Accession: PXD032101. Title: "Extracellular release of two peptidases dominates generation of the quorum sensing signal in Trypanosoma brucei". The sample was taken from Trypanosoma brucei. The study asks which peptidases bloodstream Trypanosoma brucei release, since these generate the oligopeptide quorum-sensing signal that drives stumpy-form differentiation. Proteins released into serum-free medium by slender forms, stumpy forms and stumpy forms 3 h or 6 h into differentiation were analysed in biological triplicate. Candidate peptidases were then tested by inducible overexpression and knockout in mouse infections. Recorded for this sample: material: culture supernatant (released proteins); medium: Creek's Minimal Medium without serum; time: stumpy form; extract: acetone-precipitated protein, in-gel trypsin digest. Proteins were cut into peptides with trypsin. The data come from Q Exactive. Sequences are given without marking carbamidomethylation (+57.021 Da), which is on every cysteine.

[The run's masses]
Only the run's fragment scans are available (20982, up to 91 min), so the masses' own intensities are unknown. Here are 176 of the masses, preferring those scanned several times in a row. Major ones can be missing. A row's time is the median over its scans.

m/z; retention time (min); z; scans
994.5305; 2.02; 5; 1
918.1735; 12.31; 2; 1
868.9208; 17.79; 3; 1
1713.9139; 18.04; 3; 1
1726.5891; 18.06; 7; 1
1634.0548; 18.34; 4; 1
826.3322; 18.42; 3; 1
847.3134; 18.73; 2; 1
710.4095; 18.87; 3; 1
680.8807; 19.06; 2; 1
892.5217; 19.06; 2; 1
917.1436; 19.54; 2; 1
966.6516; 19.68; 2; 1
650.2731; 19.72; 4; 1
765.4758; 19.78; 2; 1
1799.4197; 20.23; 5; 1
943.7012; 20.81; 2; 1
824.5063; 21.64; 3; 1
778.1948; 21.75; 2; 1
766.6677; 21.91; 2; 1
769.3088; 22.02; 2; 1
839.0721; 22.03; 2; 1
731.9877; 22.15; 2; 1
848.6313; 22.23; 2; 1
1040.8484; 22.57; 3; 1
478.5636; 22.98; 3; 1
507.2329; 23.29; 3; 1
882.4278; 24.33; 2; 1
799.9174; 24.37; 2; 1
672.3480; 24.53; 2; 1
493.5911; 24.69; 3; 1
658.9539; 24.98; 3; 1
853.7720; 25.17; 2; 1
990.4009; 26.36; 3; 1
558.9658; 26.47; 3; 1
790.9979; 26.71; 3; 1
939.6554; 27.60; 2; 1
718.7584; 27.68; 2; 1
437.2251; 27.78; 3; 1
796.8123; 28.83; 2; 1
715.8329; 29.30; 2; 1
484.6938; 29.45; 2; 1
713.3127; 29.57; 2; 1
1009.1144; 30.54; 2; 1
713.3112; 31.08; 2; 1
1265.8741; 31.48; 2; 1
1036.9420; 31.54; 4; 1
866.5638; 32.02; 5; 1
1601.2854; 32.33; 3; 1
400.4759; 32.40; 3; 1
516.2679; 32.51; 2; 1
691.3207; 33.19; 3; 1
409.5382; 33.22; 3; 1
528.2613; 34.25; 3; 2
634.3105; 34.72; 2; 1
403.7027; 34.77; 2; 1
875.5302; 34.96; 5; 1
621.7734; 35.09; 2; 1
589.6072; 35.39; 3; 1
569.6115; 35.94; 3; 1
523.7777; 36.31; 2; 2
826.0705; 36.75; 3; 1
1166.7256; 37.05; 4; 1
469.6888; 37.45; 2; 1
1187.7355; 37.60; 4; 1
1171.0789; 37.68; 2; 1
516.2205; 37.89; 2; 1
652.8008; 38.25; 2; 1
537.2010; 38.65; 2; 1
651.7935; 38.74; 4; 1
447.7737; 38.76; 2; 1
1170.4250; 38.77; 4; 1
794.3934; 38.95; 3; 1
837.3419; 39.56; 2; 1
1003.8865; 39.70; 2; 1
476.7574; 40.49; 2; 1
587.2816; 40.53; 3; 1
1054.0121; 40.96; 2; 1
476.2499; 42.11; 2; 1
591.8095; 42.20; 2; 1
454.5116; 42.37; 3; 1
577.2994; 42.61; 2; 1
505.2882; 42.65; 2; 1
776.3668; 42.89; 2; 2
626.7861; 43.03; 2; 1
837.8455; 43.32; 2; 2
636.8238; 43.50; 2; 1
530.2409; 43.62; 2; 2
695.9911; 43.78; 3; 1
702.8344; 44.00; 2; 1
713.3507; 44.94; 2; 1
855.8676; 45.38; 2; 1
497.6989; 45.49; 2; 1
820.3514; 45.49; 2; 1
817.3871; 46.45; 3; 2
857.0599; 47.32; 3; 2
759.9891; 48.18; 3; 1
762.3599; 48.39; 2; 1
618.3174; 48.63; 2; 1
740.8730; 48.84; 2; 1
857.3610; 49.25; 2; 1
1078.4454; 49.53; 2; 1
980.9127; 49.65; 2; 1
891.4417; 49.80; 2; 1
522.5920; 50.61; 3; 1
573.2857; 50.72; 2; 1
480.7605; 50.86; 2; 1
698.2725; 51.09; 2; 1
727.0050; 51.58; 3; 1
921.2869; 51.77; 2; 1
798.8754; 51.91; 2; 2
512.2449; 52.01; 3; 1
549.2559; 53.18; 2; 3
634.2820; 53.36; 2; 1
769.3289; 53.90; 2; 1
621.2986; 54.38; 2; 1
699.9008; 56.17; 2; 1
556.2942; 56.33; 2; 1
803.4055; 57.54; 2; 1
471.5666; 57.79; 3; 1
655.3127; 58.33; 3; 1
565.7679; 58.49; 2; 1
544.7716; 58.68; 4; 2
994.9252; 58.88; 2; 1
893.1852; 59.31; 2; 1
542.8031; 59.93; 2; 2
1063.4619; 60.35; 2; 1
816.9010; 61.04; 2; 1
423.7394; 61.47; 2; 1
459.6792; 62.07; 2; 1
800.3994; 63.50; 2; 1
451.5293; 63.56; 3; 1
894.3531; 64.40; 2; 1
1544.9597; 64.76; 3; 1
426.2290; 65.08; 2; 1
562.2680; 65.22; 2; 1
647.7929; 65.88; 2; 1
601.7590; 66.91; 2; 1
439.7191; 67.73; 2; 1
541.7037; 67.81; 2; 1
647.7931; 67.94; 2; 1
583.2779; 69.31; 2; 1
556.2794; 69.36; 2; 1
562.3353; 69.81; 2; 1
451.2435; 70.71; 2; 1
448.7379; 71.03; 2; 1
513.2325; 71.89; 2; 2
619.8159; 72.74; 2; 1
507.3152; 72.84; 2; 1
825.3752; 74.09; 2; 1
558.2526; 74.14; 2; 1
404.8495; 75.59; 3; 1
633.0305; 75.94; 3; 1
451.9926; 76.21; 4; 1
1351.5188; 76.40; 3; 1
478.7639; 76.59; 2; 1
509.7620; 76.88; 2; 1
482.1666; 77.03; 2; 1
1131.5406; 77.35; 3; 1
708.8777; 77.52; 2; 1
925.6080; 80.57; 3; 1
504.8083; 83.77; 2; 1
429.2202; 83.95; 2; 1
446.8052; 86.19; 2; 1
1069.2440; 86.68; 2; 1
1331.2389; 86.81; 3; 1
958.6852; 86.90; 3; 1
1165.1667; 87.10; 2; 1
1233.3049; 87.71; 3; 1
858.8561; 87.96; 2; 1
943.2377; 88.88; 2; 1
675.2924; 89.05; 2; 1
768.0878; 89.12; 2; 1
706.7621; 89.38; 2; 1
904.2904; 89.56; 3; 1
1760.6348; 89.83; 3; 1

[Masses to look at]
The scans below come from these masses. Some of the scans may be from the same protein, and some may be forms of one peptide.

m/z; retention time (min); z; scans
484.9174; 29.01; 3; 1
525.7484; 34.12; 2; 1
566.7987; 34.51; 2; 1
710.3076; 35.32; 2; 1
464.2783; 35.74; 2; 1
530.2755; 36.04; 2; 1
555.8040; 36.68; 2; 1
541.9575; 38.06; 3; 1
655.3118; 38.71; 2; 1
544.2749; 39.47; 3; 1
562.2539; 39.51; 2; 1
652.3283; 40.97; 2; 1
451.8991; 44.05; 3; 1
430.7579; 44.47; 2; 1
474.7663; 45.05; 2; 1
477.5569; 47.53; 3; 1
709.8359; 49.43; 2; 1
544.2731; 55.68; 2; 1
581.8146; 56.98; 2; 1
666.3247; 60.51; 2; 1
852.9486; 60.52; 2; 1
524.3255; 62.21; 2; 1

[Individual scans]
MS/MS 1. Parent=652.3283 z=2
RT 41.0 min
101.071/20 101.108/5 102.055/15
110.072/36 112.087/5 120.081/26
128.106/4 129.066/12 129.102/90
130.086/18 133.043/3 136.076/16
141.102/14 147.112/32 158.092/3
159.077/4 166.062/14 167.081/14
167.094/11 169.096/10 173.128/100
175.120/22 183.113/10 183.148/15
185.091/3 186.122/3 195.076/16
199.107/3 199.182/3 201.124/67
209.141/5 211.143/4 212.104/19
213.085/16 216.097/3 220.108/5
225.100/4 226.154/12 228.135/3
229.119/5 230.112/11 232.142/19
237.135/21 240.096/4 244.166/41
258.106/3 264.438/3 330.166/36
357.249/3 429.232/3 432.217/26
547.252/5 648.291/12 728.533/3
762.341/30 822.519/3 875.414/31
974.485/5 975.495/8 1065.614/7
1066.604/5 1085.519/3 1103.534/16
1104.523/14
Candidate: TVEVINTDAEGR
Confidence in the match: 99%
Lower-ranked matches: n/a
Fragment annotation: 102.055 = imm. E | 112.087 = imm. R-17 | 158.092 = y1-17 | 173.128 = a2 | 175.120 = y1 | 183.113 = b2-18 | 201.124 = b2 | 232.142 = y2 | 240.096 = internal AEG-18 | 258.106 = internal AEG | 330.166 = b3 | 429.232 = b4 | 432.217 = y4 | 547.252 = y5 | 648.291 = y6 | 762.341 = y7 | 875.414 = y8 | 974.485 = y9 | 1085.519 = y10-18 | 1103.534 = y10

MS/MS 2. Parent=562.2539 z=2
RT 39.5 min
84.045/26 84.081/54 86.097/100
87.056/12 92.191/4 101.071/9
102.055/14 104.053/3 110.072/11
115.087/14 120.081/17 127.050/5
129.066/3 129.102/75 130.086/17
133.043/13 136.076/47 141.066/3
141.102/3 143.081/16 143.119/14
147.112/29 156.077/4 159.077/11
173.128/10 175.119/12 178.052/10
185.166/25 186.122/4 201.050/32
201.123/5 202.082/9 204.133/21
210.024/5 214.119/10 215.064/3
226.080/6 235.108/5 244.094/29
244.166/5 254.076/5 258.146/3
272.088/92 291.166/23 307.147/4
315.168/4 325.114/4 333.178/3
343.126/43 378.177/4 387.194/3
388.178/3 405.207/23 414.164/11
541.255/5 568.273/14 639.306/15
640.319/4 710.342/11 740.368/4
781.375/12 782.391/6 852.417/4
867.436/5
Candidate: [+27.9949]-DGAAAAAYNSGK
Confidence in the match: 85%
Lower-ranked matches: n/a
Fragment annotation: 84.081 = imm. K-17 | 87.056 = imm. N | 101.071 = internal GA-28 | 115.087 = internal AA-28 | 129.066 = internal GA | 129.102 = y1-18 | 130.086 = y1-17 | 136.076 = imm. Y | 143.081 = internal AA | 147.112 = y1 | 186.122 = y2-18 | 201.050 = b2 | 202.082 = internal NS | 204.133 = y2 | 214.119 = internal AAA | 235.108 = internal AY | 244.094 = a3 | 254.076 = b3-18 | 272.088 = b3 | 291.166 = y3 | 325.114 = b4-18 | 343.126 = b4 | 387.194 = y4-18 | 388.178 = y4-17 | 405.207 = y4 | 414.164 = b5 | 568.273 = y5 | 639.306 = y6 | 710.342 = y7 | 781.375 = y8 | 852.417 = y9

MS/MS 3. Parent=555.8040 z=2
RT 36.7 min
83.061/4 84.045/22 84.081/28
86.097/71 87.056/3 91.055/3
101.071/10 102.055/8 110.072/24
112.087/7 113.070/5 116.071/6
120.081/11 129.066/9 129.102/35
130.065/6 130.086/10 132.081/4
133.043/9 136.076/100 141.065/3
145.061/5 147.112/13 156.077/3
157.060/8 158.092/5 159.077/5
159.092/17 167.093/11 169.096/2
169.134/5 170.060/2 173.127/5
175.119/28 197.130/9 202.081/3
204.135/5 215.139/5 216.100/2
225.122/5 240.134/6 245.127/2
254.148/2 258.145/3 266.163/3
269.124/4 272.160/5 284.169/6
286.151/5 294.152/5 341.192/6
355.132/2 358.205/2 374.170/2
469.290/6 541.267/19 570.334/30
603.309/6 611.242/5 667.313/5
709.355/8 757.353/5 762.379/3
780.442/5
Candidate: [+27.9949]-QLRDPAVQR
Confidence in the match: 85%
Lower-ranked matches: n/a
Fragment annotation: 84.045 = imm. Q-17 | 86.097 = imm. L/I | 101.071 = imm. Q | 112.087 = imm. R-17 | 129.066 = a1 | 157.060 = b1 | 158.092 = y1-17 | 175.119 = y1 | 286.151 = y2-17 | 541.267 = b4 | 570.334 = y5 | 709.355 = b6

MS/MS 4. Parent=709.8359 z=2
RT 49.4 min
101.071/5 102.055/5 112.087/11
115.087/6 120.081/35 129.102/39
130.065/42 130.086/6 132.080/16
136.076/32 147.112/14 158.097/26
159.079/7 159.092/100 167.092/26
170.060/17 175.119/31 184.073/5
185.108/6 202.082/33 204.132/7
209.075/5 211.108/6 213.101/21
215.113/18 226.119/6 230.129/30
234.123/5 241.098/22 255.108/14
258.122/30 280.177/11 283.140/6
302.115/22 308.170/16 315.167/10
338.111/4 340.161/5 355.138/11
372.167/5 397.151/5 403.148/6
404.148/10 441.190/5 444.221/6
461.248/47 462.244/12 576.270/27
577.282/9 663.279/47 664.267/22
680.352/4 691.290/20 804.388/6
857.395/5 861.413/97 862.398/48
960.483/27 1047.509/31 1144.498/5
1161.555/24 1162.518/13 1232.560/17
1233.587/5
Candidate: WANSVGLDDNATR
Confidence in the match: 99%
Lower-ranked matches: n/a
Fragment annotation: 112.087 = imm. R-17 | 159.092 = imm. W | 175.119 = y1 | 184.073 = internal NS-18 | 202.082 = internal NS | 230.129 = a2 | 258.122 = b2 | 355.138 = b3-17 | 372.167 = b3 | 441.190 = b4-18 | 444.221 = y4-17 | 461.248 = y4 | 576.270 = y5 | 804.388 = y7 | 861.413 = y8 | 960.483 = y9 | 1047.509 = y10 | 1161.555 = y11

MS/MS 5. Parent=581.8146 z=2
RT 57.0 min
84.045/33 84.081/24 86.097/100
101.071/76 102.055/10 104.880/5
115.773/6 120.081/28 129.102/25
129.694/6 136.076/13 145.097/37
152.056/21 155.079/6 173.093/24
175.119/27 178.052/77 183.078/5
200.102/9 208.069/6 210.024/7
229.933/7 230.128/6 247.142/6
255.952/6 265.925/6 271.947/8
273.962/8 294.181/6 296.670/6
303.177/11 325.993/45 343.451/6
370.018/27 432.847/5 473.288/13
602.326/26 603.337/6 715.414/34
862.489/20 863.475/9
Candidate: TAQFLEAVGAR
Confidence in the match: 99%
Lower-ranked matches: n/a
Fragment annotation: 84.045 = imm. E-18 | 86.097 = imm. L/I | 101.071 = imm. Q | 102.055 = imm. E | 120.081 = imm. F | 145.097 = a2 | 155.079 = b2-18 | 173.093 = b2 | 175.119 = y1 | 200.102 = internal AQ | 303.177 = y3 | 473.288 = y5 | 602.326 = y6 | 715.414 = y7 | 862.489 = y8

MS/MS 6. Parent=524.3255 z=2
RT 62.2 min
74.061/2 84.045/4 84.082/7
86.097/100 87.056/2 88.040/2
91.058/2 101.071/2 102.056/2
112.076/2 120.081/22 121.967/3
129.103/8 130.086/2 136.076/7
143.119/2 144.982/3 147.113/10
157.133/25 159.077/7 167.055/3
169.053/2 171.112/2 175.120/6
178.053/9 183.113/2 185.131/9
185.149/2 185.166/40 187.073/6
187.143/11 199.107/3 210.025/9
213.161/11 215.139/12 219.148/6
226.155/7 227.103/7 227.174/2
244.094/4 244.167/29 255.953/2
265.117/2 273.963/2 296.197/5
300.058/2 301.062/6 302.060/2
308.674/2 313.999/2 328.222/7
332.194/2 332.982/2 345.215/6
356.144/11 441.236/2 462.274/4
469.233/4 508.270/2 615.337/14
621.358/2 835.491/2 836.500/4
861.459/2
Candidate: LVTLLYTPK
Confidence in the match: 99%
Lower-ranked matches: n/a
Fragment annotation: 74.061 = imm. T | 84.082 = imm. K-17 | 86.097 = imm. L/I | 129.103 = y1-18 | 130.086 = y1-17 | 136.076 = imm. Y | 147.113 = y1 | 171.112 = internal TP-28 | 185.166 = a2 | 187.143 = internal TL-28 | 199.107 = internal TP | 213.161 = b2 | 215.139 = internal TL | 226.155 = y2-18 | 227.174 = internal LL | 244.167 = y2 | 265.117 = internal YT | 296.197 = b3-18 | 328.222 = internal TLL | 345.215 = y3 | 508.270 = y4 | 621.358 = y5 | 835.491 = y7

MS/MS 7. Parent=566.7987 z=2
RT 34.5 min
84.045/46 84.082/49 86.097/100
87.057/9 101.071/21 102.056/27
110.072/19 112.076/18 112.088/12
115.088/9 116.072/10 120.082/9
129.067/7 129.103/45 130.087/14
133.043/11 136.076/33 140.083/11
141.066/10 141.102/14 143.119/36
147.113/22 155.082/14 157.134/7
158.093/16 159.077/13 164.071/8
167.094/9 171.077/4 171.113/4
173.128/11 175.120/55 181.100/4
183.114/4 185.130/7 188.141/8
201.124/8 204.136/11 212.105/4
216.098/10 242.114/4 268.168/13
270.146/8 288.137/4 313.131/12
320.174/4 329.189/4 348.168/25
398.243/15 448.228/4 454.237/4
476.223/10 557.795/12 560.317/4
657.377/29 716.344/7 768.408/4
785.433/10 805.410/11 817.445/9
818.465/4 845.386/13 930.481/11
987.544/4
Candidate: [+27.9949]-YRQPTNGIR
Confidence in the match: 60%
Lower-ranked matches: n/a
Fragment annotation: 84.045 = imm. Q-17 | 86.097 = imm. L/I | 87.057 = imm. N | 101.071 = imm. Q | 112.088 = imm. R-17 | 136.076 = imm. Y | 158.093 = y1-17 | 164.071 = a1 | 175.120 = y1 | 320.174 = a2 | 329.189 = y6^2 | 348.168 = b2 | 448.228 = a3 | 476.223 = b3 | 557.795 = precursor-18^2 | 560.317 = y5 | 657.377 = y6 | 768.408 = y7-17 | 785.433 = y7 | 845.386 = b7

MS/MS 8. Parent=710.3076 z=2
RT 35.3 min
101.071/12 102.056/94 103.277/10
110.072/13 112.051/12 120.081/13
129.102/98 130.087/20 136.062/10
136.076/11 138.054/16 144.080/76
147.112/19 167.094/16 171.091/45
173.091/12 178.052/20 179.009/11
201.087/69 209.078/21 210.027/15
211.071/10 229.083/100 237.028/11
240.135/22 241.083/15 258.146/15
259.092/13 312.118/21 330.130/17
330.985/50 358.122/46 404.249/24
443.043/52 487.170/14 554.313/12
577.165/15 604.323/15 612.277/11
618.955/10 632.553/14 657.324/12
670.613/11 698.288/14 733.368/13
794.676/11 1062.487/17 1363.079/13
Candidate: [+27.9949]-EAEEAEEAEKEK
Confidence in the match: 85%
Lower-ranked matches: n/a
Fragment annotation: 102.056 = imm. E | 129.102 = y1-18 | 130.087 = y1-17 | 147.112 = y1 | 201.087 = a2 | 211.071 = b2-18 | 229.083 = b2 | 258.146 = y2-18 | 330.130 = a3 | 358.122 = b3 | 404.249 = y3 | 487.170 = b4 | 604.323 = y5 | 733.368 = y6 | 1062.487 = y9

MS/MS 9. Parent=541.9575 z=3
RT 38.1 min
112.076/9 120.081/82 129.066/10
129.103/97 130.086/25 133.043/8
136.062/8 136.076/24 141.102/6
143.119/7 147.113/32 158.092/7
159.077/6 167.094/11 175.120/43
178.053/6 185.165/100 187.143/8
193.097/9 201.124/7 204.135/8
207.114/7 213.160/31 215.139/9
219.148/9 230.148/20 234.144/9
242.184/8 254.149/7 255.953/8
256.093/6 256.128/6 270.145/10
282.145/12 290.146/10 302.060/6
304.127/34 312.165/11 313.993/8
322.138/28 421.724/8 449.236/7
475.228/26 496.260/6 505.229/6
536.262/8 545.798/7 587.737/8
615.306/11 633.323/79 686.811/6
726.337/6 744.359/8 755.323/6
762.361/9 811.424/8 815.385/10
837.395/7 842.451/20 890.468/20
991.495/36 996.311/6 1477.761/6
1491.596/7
Candidate: LVSSFVTKEPSGTGSK
Confidence in the match: 99%
Lower-ranked matches: n/a
Fragment annotation: 120.081 = imm. F | 129.103 = y1-18 | 130.086 = y1-17 | 147.113 = y1 | 159.077 = internal GT | 185.165 = a2 | 201.124 = internal VT | 213.160 = b2 | 230.148 = internal TK | 234.144 = y2 | 304.127 = internal SSF-18 | 322.138 = internal SSF | 449.236 = y5 | 496.260 = y10^2 | 536.262 = y6 | 545.798 = y11^2 | 615.306 = y7-18 | 633.323 = y7 | 744.359 = y8-18 | 762.361 = y8 | 890.468 = y9 | 991.495 = y10 | 1477.761 = b15

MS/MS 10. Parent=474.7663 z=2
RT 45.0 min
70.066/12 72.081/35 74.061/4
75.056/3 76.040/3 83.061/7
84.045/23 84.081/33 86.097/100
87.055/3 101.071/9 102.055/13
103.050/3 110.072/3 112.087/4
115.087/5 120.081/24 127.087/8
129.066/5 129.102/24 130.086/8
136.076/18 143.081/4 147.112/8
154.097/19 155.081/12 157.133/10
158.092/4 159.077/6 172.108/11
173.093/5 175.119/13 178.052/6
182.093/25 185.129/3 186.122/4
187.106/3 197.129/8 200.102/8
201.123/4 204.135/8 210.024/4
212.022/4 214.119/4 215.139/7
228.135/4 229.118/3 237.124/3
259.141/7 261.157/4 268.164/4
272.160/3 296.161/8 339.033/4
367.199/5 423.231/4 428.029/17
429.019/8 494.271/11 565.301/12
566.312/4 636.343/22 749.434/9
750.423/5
Candidate: QAIAAAFTR
Confidence in the match: 99%
Lower-ranked matches: n/a
Fragment annotation: 74.061 = imm. T | 84.045 = imm. Q-17 | 86.097 = imm. L/I | 101.071 = a1 | 112.087 = imm. R-17 | 115.087 = internal AA-28 | 120.081 = imm. F | 143.081 = internal AA | 157.133 = internal AI-28 | 158.092 = y1-17 | 172.108 = a2 | 175.119 = y1 | 182.093 = b2-18 | 185.129 = internal AI | 200.102 = b2 | 214.119 = internal AAA | 259.141 = y2-17 | 296.161 = b3-17 | 367.199 = b4-17 | 423.231 = y3 | 494.271 = y4 | 565.301 = y5 | 636.343 = y6 | 749.434 = y7

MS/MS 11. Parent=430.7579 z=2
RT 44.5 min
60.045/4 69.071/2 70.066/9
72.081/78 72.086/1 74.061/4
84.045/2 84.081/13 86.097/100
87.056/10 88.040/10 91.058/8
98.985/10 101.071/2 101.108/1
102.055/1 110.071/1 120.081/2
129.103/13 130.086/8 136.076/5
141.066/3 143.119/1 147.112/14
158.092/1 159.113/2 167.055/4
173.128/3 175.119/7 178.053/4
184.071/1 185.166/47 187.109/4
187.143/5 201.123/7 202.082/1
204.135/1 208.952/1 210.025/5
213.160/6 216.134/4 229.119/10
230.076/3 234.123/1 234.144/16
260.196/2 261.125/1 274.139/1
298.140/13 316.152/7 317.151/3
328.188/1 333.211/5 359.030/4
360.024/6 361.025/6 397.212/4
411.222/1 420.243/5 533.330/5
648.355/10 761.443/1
Candidate: VIDLSVSK
Confidence in the match: 99%
Lower-ranked matches: n/a
Fragment annotation: 60.045 = imm. S | 72.081 = imm. V | 84.081 = imm. K-17 | 86.097 = imm. L/I | 88.040 = imm. D | 101.108 = imm. K | 129.103 = y1-18 | 130.086 = y1-17 | 147.112 = y1 | 159.113 = internal SV-28 | 173.128 = internal LS-28 | 185.166 = a2 | 187.109 = internal SV | 201.123 = internal LS | 213.160 = b2 | 216.134 = y2-18 | 229.119 = internal ID | 234.144 = y2 | 274.139 = internal SVS | 298.140 = internal DLS-18 | 316.152 = internal DLS | 328.188 = b3 | 333.211 = y3 | 420.243 = y4 | 533.330 = y5 | 648.355 = y6 | 761.443 = y7

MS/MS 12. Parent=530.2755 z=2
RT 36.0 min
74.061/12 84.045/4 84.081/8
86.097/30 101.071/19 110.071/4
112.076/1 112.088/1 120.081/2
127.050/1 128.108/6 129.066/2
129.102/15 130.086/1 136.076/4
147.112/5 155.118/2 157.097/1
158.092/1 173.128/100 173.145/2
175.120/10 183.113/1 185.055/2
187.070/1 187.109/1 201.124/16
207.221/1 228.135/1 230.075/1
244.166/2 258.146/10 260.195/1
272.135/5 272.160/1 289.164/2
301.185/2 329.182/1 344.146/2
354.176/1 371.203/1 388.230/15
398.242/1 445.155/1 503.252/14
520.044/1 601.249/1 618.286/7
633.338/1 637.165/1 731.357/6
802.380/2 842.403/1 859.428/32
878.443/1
Candidate: TVGAIDDVNR
Confidence in the match: 99%
Lower-ranked matches: n/a
Fragment annotation: 74.061 = a1 | 86.097 = imm. L/I | 101.071 = internal GA-28 | 112.088 = imm. R-17 | 129.066 = internal GA | 129.102 = internal VG-28 | 157.097 = internal VG | 158.092 = y1-17 | 173.128 = a2 | 175.120 = y1 | 183.113 = b2-18 | 201.124 = b2 | 228.135 = internal VGA | 258.146 = b3 | 272.135 = y2-17 | 289.164 = y2 | 301.185 = a4 | 329.182 = b4 | 344.146 = internal IDD | 371.203 = y3-17 | 388.230 = y3 | 503.252 = y4 | 601.249 = y5-17 | 618.286 = y5 | 731.357 = y6 | 842.403 = y8-17 | 859.428 = y8

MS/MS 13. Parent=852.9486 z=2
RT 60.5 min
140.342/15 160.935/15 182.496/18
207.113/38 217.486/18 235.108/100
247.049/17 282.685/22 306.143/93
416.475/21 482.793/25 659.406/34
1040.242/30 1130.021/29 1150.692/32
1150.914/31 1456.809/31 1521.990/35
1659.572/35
Candidate: AYAVGQNDQVAQSLLK
Confidence in the match: 60%
Lower-ranked matches: n/a
Fragment annotation: 207.113 = a2 | 235.108 = b2 | 306.143 = b3 | 659.406 = y6

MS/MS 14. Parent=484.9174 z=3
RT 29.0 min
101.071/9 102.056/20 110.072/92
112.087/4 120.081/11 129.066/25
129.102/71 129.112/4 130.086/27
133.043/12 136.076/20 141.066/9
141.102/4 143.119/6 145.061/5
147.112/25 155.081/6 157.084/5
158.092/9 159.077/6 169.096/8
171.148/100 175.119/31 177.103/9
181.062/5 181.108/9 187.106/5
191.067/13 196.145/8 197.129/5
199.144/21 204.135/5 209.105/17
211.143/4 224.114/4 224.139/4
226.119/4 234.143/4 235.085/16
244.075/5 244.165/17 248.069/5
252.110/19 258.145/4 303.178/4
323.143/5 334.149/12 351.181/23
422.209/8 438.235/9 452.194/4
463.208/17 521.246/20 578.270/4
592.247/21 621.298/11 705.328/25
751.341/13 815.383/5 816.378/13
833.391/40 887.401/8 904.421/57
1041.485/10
Candidate: VVVNHAQLECQR
Confidence in the match: 99%
Lower-ranked matches: n/a
Fragment annotation: 101.071 = imm. Q | 102.056 = imm. E | 110.072 = imm. H | 112.087 = imm. R-17 | 129.112 = imm. R | 133.043 = imm. C(cam) | 158.092 = y1-17 | 171.148 = a2 | 175.119 = y1 | 199.144 = b2 | 224.114 = internal NH-28 | 252.110 = internal NH | 303.178 = y2 | 323.143 = internal NHA | 463.208 = y3 | 521.246 = y8^2 | 578.270 = y9^2 | 592.247 = y4 | 705.328 = y5 | 815.383 = y6-18 | 816.378 = y6-17 | 833.391 = y6 | 887.401 = y7-17 | 904.421 = y7 | 1041.485 = y8

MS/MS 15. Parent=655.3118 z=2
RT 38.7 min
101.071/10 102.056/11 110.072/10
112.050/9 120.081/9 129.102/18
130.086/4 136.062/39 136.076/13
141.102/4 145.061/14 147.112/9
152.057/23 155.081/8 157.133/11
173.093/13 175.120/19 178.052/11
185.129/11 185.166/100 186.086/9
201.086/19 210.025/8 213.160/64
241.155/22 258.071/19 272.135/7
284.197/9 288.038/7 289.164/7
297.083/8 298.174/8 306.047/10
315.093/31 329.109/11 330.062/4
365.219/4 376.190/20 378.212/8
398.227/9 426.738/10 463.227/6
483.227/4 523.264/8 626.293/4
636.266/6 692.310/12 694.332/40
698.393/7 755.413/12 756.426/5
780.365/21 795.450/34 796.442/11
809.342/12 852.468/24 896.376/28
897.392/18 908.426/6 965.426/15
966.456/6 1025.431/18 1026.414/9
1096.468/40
Candidate: VLAESDGNFSNR isolated at M+1
Confidence in the match: 99%
Lower-ranked matches: n/a
Fragment annotation: 102.056 = imm. E | 120.081 = imm. F | 175.120 = y1 | 185.166 = a2 | 213.160 = b2 | 272.135 = y2-17 | 284.197 = b3 | 289.164 = y2 | 376.190 = y3 | 523.264 = y4 | 694.332 = y6 | 809.342 = y7 | 896.376 = y8 | 1025.431 = y9 | 1096.468 = y10

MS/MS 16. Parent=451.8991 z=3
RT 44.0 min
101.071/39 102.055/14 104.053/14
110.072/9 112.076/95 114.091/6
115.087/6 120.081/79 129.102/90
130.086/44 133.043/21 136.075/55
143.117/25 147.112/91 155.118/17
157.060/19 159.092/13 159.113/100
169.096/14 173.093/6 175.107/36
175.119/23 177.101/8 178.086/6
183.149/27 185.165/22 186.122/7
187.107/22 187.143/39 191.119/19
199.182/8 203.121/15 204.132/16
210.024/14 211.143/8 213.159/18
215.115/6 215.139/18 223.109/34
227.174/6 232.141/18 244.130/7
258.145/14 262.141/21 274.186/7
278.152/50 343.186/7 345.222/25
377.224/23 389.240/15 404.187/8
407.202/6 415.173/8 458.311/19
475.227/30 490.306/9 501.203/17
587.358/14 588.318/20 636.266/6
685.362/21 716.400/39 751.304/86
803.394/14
Candidate: SYRNDDIIVMK
Confidence in the match: 99%
Lower-ranked matches: n/a
Fragment annotation: 104.053 = imm. M | 129.102 = y1-18 | 130.086 = y1-17 | 136.075 = imm. Y | 147.112 = y1 | 223.109 = a2 | 278.152 = y2 | 377.224 = y3 | 407.202 = b3 | 490.306 = y4 | 501.203 = internal RNDD | 636.266 = b5 | 751.304 = b6

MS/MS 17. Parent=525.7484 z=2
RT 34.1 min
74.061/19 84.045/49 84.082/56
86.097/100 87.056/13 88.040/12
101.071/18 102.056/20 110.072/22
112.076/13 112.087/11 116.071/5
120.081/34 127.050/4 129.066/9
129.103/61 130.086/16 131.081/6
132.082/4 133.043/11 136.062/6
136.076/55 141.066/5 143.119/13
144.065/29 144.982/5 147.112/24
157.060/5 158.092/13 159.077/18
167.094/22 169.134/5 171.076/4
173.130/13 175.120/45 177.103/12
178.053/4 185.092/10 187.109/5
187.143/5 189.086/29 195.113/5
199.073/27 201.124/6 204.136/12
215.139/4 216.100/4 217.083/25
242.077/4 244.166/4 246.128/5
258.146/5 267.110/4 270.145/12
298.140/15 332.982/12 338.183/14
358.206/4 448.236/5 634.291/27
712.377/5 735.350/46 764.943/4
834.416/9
Candidate: DTVTGECIR
Confidence in the match: 98%
Lower-ranked matches: n/a
Fragment annotation: 74.061 = imm. T | 84.045 = imm. E-18 | 86.097 = imm. L/I | 88.040 = a1 | 102.056 = imm. E | 112.087 = imm. R-17 | 133.043 = imm. C(cam) | 158.092 = y1-17 | 175.120 = y1 | 189.086 = a2 | 199.073 = b2-18 | 217.083 = b2 | 258.146 = internal VTG | 298.140 = b3-18 | 448.236 = y3 | 735.350 = y6 | 834.416 = y7

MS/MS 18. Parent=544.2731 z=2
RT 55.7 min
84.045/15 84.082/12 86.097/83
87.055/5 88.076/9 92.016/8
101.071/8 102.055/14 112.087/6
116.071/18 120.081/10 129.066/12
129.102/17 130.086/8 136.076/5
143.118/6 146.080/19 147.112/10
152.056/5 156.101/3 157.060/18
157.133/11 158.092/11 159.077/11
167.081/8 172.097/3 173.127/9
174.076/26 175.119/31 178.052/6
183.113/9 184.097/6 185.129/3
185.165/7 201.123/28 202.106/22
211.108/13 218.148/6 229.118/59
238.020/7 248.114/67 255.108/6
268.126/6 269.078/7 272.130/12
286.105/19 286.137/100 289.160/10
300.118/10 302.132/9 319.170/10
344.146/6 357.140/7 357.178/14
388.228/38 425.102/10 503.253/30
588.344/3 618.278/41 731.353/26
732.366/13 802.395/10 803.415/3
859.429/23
Against scan 12, this peptide measures about 28.00 Da heavier. Recurring here: that scan's y1, y2, y3, y4, y5, y6 and y8. Moved by the same mass: that scan's b2 to 229.118, b3 to 286.137, b4 to 357.178.
Candidate: [+27.9949]-TVGAIDDVNR
Confidence in the match: 85%
Lower-ranked matches: n/a
Fragment annotation: 86.097 = imm. L/I | 87.055 = imm. N | 101.071 = internal GA-28 | 102.055 = a1 | 112.087 = imm. R-17 | 129.066 = internal GA | 157.133 = internal AI-28 | 158.092 = y1-17 | 175.119 = y1 | 185.129 = internal AI | 201.123 = a2 | 211.108 = b2-18 | 229.118 = b2 | 268.126 = b3-18 | 272.130 = y2-17 | 286.137 = b3 | 289.160 = y2 | 357.178 = b4 | 388.228 = y3 | 503.253 = y4 | 618.278 = y5 | 731.353 = y6 | 802.395 = y7 | 859.429 = y8

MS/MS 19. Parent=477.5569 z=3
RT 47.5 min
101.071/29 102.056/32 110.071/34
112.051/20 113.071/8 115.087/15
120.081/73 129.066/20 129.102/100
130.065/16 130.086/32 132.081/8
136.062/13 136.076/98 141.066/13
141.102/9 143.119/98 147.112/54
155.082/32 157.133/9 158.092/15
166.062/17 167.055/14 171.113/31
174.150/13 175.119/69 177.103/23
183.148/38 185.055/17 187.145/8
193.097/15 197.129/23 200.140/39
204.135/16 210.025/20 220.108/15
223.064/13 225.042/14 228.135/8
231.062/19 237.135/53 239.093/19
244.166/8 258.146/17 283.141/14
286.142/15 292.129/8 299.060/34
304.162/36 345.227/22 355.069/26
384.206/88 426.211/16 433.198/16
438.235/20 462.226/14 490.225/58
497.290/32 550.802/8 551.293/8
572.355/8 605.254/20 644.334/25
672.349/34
Candidate: VHFLVDDDGEER
Confidence in the match: 98%
Lower-ranked matches: n/a
Fragment annotation: 102.056 = imm. E | 110.071 = imm. H | 120.081 = imm. F | 158.092 = y1-17 | 175.119 = y1 | 237.135 = b2 | 304.162 = y2 | 384.206 = b3 | 490.225 = y4 | 497.290 = b4 | 605.254 = y5

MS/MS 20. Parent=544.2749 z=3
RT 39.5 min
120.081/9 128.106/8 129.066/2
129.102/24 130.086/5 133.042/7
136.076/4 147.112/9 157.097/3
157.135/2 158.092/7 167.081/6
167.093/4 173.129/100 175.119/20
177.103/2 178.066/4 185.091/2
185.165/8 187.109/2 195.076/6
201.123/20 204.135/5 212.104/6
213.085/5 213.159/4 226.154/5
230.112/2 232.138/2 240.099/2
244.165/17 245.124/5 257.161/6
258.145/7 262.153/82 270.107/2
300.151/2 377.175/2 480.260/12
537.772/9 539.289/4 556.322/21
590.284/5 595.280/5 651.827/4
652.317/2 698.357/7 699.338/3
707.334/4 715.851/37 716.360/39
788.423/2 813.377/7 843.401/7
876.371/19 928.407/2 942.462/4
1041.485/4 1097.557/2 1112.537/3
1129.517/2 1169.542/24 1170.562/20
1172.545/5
Against scan 12, the neutral mass is about 571.27 Da heavier. The peaks in common include that scan's b2, b3 and y1.
Candidate: TVGAIDDVNRVNDSR
Confidence in the match: 99%
Lower-ranked matches: n/a
Fragment annotation: 129.066 = internal GA | 129.102 = internal VG-28 | 157.097 = internal VG | 158.092 = y1-17 | 173.129 = a2 | 175.119 = y1 | 201.123 = b2 | 245.124 = y2-17 | 258.145 = b3 | 262.153 = y2 | 377.175 = y3 | 480.260 = y8^2 | 537.772 = y9^2 | 539.289 = b6-18 | 590.284 = y5 | 595.280 = y10^2 | 651.827 = y11^2 | 707.334 = y13-17^2 | 715.851 = y13^2 | 843.401 = y7-17 | 942.462 = y8-17 | 1172.545 = y10-17

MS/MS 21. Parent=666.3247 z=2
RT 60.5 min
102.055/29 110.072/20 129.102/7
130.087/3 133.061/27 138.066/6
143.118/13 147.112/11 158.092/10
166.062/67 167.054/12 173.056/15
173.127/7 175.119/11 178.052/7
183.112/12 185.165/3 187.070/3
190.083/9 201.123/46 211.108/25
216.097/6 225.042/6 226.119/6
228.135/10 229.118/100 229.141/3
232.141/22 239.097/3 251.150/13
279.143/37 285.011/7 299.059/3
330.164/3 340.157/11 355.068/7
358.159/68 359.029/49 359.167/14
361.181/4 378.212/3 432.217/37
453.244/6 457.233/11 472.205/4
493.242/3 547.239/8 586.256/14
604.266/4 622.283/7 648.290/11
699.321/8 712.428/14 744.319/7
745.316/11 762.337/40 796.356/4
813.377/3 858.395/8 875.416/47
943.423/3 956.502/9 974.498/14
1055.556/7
Relative to scan 1, the neutral mass is about 27.99 Da heavier. The peaks in common include scan 1's y1, y2, y4, y5, y6, y7, y8 and y9. Moved by the same mass: that scan's b2 to 229.118, b3 to 358.159, b4 to 457.233.
Candidate: [+27.9949]-TVEVINTDAEGR
Confidence in the match: 85%
Lower-ranked matches: n/a
Fragment annotation: 102.055 = a1 | 158.092 = y1-17 | 175.119 = y1 | 187.070 = internal DA | 201.123 = a2 | 211.108 = b2-18 | 216.097 = internal NT | 228.135 = internal IN | 229.118 = b2 | 232.141 = y2 | 330.164 = a3 | 340.157 = b3-18 | 358.159 = b3 | 361.181 = y3 | 432.217 = y4 | 457.233 = b4 | 547.239 = y5 | 648.290 = y6 | 744.319 = y7-18 | 745.316 = y7-17 | 762.337 = y7 | 858.395 = y8-17 | 875.416 = y8 | 974.498 = y9

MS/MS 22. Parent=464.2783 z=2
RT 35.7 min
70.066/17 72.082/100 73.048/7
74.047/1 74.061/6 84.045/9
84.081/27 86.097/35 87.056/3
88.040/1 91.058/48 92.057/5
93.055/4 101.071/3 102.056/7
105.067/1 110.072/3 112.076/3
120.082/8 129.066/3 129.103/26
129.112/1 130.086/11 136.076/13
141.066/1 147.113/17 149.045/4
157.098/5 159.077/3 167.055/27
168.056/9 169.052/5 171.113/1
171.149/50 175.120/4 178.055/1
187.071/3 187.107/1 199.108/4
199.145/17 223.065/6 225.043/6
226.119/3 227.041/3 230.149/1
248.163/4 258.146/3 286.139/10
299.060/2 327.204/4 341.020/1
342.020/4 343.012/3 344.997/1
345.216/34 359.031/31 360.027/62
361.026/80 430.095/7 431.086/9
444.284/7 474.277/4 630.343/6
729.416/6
Candidate: VVVGEVPTK
Confidence in the match: 99%
Lower-ranked matches: n/a
Fragment annotation: 70.066 = imm. P | 72.082 = imm. V | 74.061 = imm. T | 84.045 = imm. E-18 | 84.081 = imm. K-17 | 102.056 = imm. E | 129.103 = y1-18 | 130.086 = y1-17 | 147.113 = y1 | 171.149 = a2 | 199.145 = b2 | 230.149 = y2-18 | 248.163 = y2 | 286.139 = internal VGE | 327.204 = y3-18 | 345.216 = y3 | 444.284 = y4 | 630.343 = y6 | 729.416 = y7

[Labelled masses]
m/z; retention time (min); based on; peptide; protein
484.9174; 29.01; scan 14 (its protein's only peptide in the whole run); VVVNHAQLECQR; PSA4 (rests on one peptide)
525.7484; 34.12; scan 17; DTVTGECIR; glycine--tRNA ligase (Q383W5)
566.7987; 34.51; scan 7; [+27.9949]-YRQPTNGIR (uncertain); RPL4, if the peptide is right
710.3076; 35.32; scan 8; [+27.9949]-EAEEAEEAEKEK; Proteasome subunit alpha type (Q57X58)
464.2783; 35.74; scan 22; VVVGEVPTK; Aminopeptidase, putative (Q385B0)
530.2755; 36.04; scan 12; TVGAIDDVNR; RPL4
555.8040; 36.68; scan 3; [+27.9949]-QLRDPAVQR; Aminopeptidase, putative (Q385B0)
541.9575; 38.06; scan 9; LVSSFVTKEPSGTGSK; Paraflagellar rod component (Q389K9)
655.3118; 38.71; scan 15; VLAESDGNFSNR isolated at M+1; 30M24.395
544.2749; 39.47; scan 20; TVGAIDDVNRVNDSR; RPL4
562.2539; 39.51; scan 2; [+27.9949]-DGAAAAAYNSGK; Aminopeptidase, putative (Q385B0)
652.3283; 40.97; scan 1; TVEVINTDAEGR; Aminopeptidase, putative (Q385B0)
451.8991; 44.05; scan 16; SYRNDDIIVMK; Aminopeptidase, putative (Q385B0)
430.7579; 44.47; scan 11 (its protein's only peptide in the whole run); VIDLSVSK; eIF5A (rests on one peptide)
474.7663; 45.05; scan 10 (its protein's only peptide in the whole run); QAIAAAFTR; Flagellar attachment zone protein 1 conserved domain-containing protein (Q38FS0) (rests on one peptide)
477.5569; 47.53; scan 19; VHFLVDDDGEER; 30M24.395
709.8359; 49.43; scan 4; WANSVGLDDNATR; 30M24.395
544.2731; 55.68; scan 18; [+27.9949]-TVGAIDDVNR; RPL4
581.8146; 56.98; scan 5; TAQFLEAVGAR; glycine--tRNA ligase (Q383W5)
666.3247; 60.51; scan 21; [+27.9949]-TVEVINTDAEGR; Aminopeptidase, putative (Q385B0)
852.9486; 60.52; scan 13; AYAVGQNDQVAQSLLK (uncertain); Proteasome subunit alpha type (Q57X58), if the peptide is right
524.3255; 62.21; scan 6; LVTLLYTPK; Aminopeptidase, putative (Q385B0)

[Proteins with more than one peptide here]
- Scans 1, 2, 3, 6, 16, 21 and 22: 6 peptides of Aminopeptidase, putative (Tb11.02.4440, Q385B0). These scans cover residues 55-63, 102-110, 169-180, 269-277, 350-360 and 364-375 of its 521 residues.
- Scans 4, 15 and 19: 3 peptides of Trypanothione synthetase, putative (30M24.395, Q586P2). These scans cover residues 357-369, 392-403 and 561-572 of its 627 residues.
- Scans 5 and 17: 2 peptides of glycine--tRNA ligase (Tb11.01.1400, Q383W5). These scans cover residues 98-106 and 306-316 of its 624 residues.
- Scans 12, 18 and 20: 2 peptides of Large ribosomal subunit protein uL4 (RPL4, P49669). These scans cover residues 172-186 of its 374 residues. Scan 7 may belong here too.